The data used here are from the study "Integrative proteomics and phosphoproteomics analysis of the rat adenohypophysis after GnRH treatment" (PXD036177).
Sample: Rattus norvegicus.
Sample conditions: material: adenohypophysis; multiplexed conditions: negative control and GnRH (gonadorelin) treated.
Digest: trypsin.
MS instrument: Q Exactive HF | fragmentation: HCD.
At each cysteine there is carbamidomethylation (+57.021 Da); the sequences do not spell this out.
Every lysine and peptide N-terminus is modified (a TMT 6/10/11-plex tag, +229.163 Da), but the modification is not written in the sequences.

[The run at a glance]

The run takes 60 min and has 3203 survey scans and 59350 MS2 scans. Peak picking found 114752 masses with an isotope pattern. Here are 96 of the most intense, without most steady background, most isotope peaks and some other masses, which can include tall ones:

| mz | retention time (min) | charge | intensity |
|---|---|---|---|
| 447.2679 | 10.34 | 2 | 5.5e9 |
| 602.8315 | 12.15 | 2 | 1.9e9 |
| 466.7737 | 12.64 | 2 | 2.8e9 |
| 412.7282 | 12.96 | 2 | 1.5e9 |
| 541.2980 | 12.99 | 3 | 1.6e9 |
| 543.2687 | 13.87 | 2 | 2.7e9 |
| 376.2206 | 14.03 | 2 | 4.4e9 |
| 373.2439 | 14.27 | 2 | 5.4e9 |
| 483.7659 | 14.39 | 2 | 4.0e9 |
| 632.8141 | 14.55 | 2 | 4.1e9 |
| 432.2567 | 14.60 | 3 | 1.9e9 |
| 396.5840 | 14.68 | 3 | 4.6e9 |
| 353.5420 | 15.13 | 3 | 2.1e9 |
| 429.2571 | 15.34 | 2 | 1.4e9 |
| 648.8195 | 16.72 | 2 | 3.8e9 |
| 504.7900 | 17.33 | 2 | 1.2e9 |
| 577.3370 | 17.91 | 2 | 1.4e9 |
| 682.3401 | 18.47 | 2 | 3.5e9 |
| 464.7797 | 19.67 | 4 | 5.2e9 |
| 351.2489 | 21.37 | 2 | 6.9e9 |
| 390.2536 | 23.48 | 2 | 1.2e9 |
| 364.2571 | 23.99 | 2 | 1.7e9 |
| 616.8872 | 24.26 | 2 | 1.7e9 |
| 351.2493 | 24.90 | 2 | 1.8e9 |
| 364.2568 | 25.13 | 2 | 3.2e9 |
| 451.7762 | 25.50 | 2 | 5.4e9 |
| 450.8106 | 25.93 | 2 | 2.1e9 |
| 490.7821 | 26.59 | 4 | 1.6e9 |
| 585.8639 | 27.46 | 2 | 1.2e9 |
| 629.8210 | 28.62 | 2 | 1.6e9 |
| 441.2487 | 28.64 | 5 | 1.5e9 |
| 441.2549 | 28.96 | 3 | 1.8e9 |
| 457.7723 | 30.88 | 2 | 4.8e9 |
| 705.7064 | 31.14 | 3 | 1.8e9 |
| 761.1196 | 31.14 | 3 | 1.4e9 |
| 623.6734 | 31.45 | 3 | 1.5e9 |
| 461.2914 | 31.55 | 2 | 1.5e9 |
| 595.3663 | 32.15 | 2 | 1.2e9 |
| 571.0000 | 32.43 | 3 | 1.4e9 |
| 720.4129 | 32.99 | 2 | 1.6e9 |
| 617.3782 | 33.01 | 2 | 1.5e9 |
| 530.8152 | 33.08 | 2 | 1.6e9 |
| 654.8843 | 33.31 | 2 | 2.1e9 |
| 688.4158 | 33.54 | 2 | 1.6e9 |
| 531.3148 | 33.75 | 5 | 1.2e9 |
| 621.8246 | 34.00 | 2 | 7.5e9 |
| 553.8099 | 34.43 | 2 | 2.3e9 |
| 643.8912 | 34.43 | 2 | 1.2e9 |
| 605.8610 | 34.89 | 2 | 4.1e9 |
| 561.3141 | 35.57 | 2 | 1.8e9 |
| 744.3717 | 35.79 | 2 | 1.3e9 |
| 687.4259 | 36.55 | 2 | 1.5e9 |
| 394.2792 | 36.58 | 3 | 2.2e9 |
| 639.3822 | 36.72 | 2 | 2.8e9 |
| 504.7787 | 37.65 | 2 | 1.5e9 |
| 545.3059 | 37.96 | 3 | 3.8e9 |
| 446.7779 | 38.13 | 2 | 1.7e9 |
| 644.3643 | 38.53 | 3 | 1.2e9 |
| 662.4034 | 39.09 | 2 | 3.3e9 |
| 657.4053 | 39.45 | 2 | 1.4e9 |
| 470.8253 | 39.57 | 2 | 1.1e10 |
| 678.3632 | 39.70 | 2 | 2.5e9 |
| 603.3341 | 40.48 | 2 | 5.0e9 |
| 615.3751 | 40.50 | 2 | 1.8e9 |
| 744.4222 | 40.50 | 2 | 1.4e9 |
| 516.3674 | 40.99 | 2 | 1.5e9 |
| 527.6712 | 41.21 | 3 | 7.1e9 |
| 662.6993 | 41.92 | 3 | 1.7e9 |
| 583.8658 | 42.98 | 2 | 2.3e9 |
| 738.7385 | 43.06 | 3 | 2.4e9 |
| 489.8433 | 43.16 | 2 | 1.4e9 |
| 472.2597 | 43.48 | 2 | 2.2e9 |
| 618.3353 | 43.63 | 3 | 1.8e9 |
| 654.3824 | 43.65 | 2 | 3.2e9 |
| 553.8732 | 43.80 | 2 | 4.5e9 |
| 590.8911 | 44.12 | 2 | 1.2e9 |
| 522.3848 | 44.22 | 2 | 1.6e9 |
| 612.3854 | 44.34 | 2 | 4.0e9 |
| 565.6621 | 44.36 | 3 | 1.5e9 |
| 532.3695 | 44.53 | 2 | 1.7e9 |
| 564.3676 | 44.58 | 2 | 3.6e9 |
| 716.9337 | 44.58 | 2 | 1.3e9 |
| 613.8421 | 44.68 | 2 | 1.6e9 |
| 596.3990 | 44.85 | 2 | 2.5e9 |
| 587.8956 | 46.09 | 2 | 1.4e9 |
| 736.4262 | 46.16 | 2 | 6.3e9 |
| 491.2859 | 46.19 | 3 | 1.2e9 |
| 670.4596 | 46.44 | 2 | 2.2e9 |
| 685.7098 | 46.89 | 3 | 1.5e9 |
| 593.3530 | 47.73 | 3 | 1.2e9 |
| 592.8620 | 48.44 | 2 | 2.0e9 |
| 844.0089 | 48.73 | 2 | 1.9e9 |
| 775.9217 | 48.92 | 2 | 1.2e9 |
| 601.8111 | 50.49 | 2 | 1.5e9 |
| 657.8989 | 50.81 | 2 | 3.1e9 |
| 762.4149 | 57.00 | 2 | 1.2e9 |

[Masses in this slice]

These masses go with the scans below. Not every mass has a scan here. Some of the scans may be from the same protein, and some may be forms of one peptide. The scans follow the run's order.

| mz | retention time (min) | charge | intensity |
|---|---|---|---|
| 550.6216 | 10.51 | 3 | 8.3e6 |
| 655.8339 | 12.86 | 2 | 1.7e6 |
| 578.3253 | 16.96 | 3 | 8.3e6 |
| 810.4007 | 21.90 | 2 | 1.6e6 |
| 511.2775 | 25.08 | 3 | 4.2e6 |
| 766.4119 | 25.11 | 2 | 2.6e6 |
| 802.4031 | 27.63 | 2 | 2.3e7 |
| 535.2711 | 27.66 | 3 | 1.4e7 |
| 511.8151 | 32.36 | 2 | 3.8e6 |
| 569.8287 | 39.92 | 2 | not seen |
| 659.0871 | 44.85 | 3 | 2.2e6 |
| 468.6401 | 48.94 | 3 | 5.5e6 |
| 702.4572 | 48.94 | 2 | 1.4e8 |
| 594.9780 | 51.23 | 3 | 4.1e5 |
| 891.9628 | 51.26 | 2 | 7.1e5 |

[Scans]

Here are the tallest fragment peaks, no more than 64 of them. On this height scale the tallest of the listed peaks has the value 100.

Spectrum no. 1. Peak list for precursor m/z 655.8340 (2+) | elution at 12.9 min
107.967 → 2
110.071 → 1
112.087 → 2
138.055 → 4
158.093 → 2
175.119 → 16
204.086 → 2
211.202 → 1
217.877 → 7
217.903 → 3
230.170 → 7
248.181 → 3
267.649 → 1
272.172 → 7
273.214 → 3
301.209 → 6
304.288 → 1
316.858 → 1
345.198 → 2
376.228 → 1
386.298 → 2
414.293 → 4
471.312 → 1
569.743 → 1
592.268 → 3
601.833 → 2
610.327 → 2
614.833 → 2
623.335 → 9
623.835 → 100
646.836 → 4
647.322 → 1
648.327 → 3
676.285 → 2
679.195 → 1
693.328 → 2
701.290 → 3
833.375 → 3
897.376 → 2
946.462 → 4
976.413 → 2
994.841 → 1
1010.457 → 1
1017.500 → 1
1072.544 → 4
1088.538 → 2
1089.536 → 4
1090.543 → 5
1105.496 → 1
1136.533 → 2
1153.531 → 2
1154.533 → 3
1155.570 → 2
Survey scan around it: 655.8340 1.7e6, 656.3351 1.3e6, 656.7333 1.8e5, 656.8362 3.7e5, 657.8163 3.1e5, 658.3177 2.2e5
Marked peaks: 175.12: y1; 592.27: y5; 693.33: y6; 897.38: y8; 1010.46: y9; 301.21: b1; 414.29: b2; 471.31: b3; 1136.53: b9; 158.09: y1-NH3; 676.29: y6-NH3; 833.38: y8-CH4SO; 946.46: y9-CH4SO; 1072.54: b9-CH4SO; 273.21: a1; 386.30: a2; 623.84: prec-CH4SO^2; 646.84: prec-H2O^2; 647.32: prec-NH3^2; 112.09: imm. R-NH3; 230.17: whole tag
Leading candidate: ALGM(ox)TSSQDR (99%)

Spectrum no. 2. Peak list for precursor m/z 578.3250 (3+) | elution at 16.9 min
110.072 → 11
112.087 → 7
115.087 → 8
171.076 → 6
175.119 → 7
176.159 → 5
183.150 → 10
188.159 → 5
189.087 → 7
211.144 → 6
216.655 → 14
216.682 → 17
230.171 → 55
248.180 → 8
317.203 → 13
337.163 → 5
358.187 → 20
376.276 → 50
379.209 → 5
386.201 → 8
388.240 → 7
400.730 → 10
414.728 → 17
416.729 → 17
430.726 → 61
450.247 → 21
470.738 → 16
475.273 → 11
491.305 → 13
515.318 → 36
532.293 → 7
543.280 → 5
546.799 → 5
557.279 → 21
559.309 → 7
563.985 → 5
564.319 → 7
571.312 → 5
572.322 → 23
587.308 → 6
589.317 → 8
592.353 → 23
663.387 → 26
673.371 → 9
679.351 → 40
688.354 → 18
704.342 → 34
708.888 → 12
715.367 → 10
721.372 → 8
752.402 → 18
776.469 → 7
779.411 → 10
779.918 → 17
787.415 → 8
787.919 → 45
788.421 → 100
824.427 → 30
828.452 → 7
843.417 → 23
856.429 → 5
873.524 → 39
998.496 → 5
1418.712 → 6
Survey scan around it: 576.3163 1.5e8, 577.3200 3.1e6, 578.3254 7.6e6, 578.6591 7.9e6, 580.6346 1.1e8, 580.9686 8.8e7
Marked peaks: 376.28: y1; 491.31: y2; 592.35: y3; 663.39: y4; 776.47: y5; 873.52: y6; 515.32: y7^2; 673.37: y11^2; 708.89: y12^2; 317.20: b1; 388.24: b2; 475.27: b3; 532.29: b4; 589.32: b5; 704.34: b6; 430.73: b7^2; 571.31: b10^2; 679.35: b12^2; 564.32: y8-NH3^2; 843.42: b7-NH3; 470.74: b8-NH3^2; 572.32: prec-H2O^3; 183.15: internal PL-CO; 211.14: internal PL; 112.09: imm. R-NH3; 230.17: whole tag
Leading candidate: SASGGDRPLATDK (99%)

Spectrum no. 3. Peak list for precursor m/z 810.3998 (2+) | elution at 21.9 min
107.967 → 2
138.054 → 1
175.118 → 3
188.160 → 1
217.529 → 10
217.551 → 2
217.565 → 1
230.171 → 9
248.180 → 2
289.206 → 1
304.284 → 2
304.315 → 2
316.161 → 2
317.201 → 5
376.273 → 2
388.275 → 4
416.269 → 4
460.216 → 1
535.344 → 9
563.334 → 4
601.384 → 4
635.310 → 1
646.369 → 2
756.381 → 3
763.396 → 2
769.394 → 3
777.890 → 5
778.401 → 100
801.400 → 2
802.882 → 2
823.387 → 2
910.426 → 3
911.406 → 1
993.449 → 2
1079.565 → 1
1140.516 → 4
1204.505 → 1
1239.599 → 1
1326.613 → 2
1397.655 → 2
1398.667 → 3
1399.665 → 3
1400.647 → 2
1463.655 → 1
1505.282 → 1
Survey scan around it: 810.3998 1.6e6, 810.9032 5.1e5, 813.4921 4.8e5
Marked peaks: 175.12: y1; 635.31: y7; 823.39: y9; 910.43: y10; 317.20: b1; 416.27: b2; 563.33: b3; 316.16: y3-NH3; 460.22: y5-NH3; 1239.60: y13-CH4SO; 289.21: a1; 388.28: a2; 535.34: a3; 778.40: prec-CH4SO^2; 230.17: whole tag
Leading candidate: SVFM(ox)SSTSASGTGR (99%)

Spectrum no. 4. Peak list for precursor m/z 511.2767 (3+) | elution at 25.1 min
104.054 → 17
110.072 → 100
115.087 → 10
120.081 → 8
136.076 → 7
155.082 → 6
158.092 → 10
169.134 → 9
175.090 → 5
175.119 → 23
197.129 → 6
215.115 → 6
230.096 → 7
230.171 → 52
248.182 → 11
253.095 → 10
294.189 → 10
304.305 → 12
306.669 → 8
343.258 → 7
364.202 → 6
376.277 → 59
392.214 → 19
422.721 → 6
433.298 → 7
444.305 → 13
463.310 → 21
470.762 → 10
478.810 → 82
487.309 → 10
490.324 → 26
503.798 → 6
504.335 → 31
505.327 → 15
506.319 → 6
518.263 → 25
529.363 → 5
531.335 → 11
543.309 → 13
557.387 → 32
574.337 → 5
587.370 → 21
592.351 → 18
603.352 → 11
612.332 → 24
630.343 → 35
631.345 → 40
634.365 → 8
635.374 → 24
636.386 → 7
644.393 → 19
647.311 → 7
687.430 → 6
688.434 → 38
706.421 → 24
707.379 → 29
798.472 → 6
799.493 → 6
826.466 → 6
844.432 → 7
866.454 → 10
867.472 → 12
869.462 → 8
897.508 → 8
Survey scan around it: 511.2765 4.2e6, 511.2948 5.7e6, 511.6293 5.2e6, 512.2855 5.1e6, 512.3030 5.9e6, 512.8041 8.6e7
Marked peaks: 376.28: y1; 433.30: y2; 490.32: y3; 587.37: y4; 294.19: y4^2; 644.39: y5; 518.26: b2; 631.35: b3; 603.35: a3; 230.17: whole tag
Leading candidate: QCLPCGPGGK (99%)
Likely also present: GQGASPVAMQK, charge 3, m/z 511.30; its peaks: 504.34: y2; 543.31: b4; 630.34: b5; 635.37: y3; 826.47: b7

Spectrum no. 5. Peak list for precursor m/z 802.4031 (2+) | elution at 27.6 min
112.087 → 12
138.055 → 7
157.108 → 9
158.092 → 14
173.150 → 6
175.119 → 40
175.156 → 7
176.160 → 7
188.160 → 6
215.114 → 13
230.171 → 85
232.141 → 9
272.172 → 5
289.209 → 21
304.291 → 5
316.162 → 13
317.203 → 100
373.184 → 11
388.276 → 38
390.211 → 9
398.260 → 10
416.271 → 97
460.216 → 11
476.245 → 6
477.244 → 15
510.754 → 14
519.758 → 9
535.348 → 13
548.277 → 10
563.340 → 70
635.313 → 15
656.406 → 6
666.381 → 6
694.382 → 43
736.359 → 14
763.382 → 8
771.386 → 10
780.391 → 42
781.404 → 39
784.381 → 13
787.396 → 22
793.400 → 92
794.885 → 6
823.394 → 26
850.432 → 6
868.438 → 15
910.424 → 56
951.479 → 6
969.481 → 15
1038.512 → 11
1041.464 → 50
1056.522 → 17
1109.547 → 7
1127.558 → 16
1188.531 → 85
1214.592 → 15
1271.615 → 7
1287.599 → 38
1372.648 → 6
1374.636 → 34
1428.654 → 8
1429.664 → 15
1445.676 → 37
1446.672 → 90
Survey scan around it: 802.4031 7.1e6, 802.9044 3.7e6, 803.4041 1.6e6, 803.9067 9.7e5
Compared with scan 3, this peptide measures about 15.99 Da lighter. Shared peaks include that scan's b1, b2, b3, y1, y7, y9 and y10.
Marked peaks: 175.12: y1; 232.14: y2; 390.21: y4; 477.24: y5; 548.28: y6; 635.31: y7; 736.36: y8; 823.39: y9; 910.42: y10; 1041.46: y11; 1188.53: y12; 1287.60: y13; 317.20: b1; 416.27: b2; 563.34: b3; 694.38: b4; 781.40: b5; 868.44: b6; 969.48: b7; 1056.52: b8; 1127.56: b9; 1214.59: b10; 1271.62: b11; 1372.65: b12; 1429.66: b13; 157.11: y1-H2O; 158.09: y1-NH3; 215.11: y2-NH3; 316.16: y3-NH3; 373.18: y4-NH3; 460.22: y5-NH3; 398.26: b2-H2O; 850.43: b6-H2O; 951.48: b7-H2O; 1038.51: b8-H2O; 1109.55: b9-H2O; 289.21: a1; 388.28: a2; 535.35: a3; 666.38: a4; 793.40: prec-H2O^2; 112.09: imm. R-NH3; 230.17: whole tag
Leading candidate: SVFMSSTSASGTGR (99%)

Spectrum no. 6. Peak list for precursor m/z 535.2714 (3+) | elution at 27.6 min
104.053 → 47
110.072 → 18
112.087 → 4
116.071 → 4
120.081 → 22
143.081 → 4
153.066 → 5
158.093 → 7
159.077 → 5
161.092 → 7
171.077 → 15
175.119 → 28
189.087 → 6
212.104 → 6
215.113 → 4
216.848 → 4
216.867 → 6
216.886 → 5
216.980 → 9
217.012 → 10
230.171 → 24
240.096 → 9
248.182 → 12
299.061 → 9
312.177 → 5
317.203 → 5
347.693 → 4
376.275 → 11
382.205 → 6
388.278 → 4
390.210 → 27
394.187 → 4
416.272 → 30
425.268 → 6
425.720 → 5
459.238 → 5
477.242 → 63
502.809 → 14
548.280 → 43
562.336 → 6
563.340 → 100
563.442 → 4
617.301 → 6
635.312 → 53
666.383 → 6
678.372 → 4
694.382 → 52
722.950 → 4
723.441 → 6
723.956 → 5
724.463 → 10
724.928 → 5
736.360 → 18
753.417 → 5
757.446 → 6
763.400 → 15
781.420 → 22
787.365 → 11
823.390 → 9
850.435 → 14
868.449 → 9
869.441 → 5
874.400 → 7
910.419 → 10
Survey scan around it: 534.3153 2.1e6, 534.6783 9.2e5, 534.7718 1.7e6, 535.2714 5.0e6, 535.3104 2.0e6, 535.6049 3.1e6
The same neutral mass as scan 5, in a different charge state and at about the same time. Recurring here: scan 5's y1, y4, y5, y6, y7, y8, y9 and y10.
Marked peaks: 175.12: y1; 390.21: y4; 477.24: y5; 548.28: y6; 635.31: y7; 736.36: y8; 823.39: y9; 910.42: y10; 317.20: b1; 416.27: b2; 563.34: b3; 694.38: b4; 781.42: b5; 868.45: b6; 158.09: y1-NH3; 215.11: y2-NH3; 617.30: y7-H2O; 763.40: b5-H2O; 850.44: b6-H2O; 388.28: a2; 666.38: a4; 753.42: a5; 159.08: internal SA; 161.09: internal ST-CO; 171.08: internal ST-H2O; 189.09: internal ST; 104.05: imm. M; 112.09: imm. R-NH3; 120.08: imm. F; 230.17: whole tag
Leading candidate: SVFMSSTSASGTGR (99%)

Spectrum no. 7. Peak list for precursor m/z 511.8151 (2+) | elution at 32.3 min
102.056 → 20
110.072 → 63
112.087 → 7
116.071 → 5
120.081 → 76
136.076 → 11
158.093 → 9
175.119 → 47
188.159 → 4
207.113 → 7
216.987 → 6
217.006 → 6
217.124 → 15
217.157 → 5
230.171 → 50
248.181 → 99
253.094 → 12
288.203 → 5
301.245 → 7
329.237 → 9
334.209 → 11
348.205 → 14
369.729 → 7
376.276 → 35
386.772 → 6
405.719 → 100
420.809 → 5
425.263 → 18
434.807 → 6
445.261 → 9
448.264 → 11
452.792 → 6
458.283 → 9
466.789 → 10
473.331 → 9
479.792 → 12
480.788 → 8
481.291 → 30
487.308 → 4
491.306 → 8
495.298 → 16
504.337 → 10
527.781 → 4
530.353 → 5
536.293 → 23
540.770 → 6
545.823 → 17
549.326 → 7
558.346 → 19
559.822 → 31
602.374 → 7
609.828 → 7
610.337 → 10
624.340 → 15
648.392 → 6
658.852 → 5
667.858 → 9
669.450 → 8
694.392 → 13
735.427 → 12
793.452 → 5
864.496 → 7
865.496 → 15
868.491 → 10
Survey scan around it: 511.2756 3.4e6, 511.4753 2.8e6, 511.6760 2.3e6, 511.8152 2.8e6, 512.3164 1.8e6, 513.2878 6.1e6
Marked peaks: 175.12: y1; 288.20: y2; 694.39: y6; 329.24: b1; 549.33: b3; 648.39: b4; 735.43: b5; 158.09: y1-NH3; 301.25: a1; 112.09: imm. R-NH3; 136.08: imm. Y; 230.17: whole tag
Leading candidate: VYGVSLR (90%)

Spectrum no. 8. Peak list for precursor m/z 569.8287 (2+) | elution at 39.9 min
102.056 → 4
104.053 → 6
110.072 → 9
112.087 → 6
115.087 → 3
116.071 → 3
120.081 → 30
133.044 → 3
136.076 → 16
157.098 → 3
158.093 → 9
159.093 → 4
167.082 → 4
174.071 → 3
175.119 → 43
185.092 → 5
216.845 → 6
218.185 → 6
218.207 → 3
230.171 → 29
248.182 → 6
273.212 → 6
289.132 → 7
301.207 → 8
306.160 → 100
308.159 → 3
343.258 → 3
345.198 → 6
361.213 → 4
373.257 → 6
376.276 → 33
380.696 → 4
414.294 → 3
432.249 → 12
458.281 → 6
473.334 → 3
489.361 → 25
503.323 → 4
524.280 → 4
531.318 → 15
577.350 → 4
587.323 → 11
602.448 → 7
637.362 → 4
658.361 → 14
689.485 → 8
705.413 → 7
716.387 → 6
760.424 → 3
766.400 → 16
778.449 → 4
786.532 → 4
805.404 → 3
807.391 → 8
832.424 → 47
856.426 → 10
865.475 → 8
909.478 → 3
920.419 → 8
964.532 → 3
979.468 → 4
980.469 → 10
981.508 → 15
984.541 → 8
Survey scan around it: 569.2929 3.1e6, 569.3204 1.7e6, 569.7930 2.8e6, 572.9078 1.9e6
Marked peaks: 175.12: y1; 373.26: y3; 778.45: y6; 361.21: b1; 524.28: b2; 637.36: b3; 766.40: b4; 865.48: b5; 964.53: b6; 158.09: y1-NH3; 102.06: imm. E; 104.05: imm. M; 112.09: imm. R-NH3; 136.08: imm. Y; 230.17: whole tag
Leading candidate: MYLEVVR (99%)

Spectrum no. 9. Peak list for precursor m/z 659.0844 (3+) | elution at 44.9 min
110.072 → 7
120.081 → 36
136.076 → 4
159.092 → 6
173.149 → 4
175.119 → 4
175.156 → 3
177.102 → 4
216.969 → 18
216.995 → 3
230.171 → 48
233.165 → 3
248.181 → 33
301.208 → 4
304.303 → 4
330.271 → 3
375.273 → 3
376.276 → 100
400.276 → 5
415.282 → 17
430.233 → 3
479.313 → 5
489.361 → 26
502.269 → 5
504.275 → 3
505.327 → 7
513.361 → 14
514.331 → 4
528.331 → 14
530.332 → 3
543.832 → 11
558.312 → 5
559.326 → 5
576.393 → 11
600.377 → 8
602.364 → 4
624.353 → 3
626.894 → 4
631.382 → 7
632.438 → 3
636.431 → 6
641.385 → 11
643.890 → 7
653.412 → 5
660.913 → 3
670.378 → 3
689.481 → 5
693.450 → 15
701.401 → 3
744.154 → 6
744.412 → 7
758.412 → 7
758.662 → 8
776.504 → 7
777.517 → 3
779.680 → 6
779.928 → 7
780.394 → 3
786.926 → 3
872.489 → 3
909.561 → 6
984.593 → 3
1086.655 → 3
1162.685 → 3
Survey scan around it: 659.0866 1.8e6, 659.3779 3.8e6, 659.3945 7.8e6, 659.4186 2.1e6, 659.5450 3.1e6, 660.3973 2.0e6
Marked peaks: 376.28: y1; 489.36: y2; 576.39: y3; 689.48: y4; 776.50: y5; 415.28: b3^2; 479.31: b4^2; 1086.66: b5; 543.83: b5^2; 600.38: b6^2; 643.89: b7^2; 653.41: prec-NH3^3; 230.17: whole tag
Leading candidate: KELQELSLSIK (99%)

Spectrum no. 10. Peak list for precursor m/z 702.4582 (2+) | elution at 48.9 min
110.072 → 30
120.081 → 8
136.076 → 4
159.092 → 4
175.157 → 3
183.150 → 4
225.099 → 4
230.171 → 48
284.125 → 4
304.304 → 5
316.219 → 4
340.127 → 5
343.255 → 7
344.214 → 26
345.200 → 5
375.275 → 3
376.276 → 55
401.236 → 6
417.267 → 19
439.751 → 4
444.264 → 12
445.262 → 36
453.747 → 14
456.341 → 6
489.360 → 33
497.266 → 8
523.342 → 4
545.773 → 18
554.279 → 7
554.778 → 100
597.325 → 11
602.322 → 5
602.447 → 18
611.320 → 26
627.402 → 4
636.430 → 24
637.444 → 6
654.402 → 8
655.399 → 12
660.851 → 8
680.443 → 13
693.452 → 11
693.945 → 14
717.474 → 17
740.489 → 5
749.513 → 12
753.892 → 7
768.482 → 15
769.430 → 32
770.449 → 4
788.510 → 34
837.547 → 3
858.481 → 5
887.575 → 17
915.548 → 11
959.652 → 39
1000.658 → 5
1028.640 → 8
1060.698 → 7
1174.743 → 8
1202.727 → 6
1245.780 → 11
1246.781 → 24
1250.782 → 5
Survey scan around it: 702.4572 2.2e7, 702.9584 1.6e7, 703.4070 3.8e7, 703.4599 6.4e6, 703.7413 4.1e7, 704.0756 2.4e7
Marked peaks: 376.28: y1; 489.36: y2; 636.43: y3; 749.51: y4; 959.65: y6; 1060.70: y7; 344.21: b1; 445.26: b2; 655.40: b4; 768.48: b5; 915.55: b6; 1028.64: b7; 316.22: a1; 417.27: a2; 627.40: a4; 740.49: a5; 693.45: prec-H2O^2; 693.95: prec-NH3^2; 120.08: imm. F; 230.17: whole tag
Leading candidate: NTPLLFLK (99%)
Likely also present: DVPIDHSDLVADLLK, charge 3, m/z 703.41; its peaks: 444.26: b2; 602.45: y3; 654.40: b4; 717.47: y4; 769.43: b5; 788.51: y5; 887.58: y6; 1000.66: y7; 1202.73: y9

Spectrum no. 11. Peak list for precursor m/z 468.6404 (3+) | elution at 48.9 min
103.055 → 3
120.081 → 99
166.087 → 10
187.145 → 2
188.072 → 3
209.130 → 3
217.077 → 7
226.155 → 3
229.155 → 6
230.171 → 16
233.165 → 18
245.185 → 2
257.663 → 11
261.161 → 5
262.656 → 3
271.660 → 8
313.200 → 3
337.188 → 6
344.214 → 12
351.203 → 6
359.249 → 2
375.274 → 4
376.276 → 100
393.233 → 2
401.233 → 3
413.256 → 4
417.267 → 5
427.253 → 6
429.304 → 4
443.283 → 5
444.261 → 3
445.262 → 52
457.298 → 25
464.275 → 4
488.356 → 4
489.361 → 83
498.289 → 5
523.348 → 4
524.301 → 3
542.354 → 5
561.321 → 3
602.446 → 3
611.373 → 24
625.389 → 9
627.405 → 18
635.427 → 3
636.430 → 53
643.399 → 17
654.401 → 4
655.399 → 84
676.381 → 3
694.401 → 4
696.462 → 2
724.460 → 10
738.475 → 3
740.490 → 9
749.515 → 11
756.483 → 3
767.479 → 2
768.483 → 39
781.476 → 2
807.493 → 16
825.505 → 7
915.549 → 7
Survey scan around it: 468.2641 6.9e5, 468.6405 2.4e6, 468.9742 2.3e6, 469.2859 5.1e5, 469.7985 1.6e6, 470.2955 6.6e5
The same neutral mass as scan 10, at another charge and at about the same time. Shared peaks include that scan's b2, b4, b5, b6, y1, y2, y3 and y4.
Marked peaks: 376.28: y1; 489.36: y2; 245.19: y2^2; 636.43: y3; 749.52: y4; 344.21: b1; 445.26: b2; 655.40: b4; 768.48: b5; 915.55: b6; 359.25: y1-NH3; 427.25: b2-H2O; 524.30: b3-H2O; 417.27: a2; 627.41: a4; 740.49: a5; 233.17: internal LF-CO; 261.16: internal LF; 120.08: imm. F; 230.17: whole tag
Leading candidate: NTPLLFLK (99%)

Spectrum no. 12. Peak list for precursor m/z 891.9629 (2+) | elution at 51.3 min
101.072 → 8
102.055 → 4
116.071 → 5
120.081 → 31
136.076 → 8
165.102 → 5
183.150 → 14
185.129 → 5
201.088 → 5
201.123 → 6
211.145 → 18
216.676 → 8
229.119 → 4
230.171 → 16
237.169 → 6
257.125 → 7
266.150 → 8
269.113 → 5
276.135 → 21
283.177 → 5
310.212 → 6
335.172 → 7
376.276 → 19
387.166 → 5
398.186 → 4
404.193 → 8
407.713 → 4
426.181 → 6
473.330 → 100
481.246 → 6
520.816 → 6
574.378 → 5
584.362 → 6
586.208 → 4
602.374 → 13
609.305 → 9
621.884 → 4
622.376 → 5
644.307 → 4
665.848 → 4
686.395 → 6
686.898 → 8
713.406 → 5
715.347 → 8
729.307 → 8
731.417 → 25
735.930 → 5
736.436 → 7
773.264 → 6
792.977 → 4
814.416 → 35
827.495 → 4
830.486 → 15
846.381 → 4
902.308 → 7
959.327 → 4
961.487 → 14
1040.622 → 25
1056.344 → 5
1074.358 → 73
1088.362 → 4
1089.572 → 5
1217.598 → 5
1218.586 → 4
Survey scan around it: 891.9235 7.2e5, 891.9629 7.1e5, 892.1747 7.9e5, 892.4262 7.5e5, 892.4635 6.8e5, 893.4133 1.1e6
Marked peaks: 269.11: y2; 644.31: b4; 715.35: b5; 814.42: b6; 961.49: b7; 1217.60: b9; 101.07: imm. Q; 120.08: imm. F; 136.08: imm. Y; 230.17: whole tag
Leading candidate: SPDDAVFQQIALSY (85%); other (15%)

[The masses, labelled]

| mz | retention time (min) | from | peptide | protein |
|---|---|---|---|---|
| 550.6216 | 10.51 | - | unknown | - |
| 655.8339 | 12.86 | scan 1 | ALGM(ox)TSSQDR | Ppp1r9a |
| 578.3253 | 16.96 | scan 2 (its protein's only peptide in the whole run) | SASGGDRPLATDK | Fam167a (rests on one peptide) |
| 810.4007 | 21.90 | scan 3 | SVFM(ox)SSTSASGTGR | Ufl1 |
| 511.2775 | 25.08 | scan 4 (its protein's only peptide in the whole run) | QCLPCGPGGK | Avp (rests on one peptide) |
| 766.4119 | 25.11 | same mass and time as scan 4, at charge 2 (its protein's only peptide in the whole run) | QCLPCGPGGK | Avp (rests on one peptide) |
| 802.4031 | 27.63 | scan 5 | SVFMSSTSASGTGR | Ufl1 |
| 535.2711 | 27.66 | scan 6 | SVFMSSTSASGTGR | Ufl1 |
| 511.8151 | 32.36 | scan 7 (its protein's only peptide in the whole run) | VYGVSLR | Sh3bp1 (rests on one peptide) |
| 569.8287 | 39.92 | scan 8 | MYLEVVR | Ufl1 |
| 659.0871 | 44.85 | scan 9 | KELQELSLSIK | Ufl1 |
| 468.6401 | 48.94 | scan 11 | NTPLLFLK | Ufl1 |
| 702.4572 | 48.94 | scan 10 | NTPLLFLK | Ufl1 |
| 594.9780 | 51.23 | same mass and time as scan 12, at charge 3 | SPDDAVFQQIALSY | Cpd |
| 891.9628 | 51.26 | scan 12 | SPDDAVFQQIALSY | Cpd |

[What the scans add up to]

- Scans 3, 5, 6, 8, 9, 10 and 11: 4 peptides of E3 UFM1-protein ligase 1 (Ufl1, B2GV24). These scans cover residues 290-297, 512-532 and 769-779 of its 793 residues.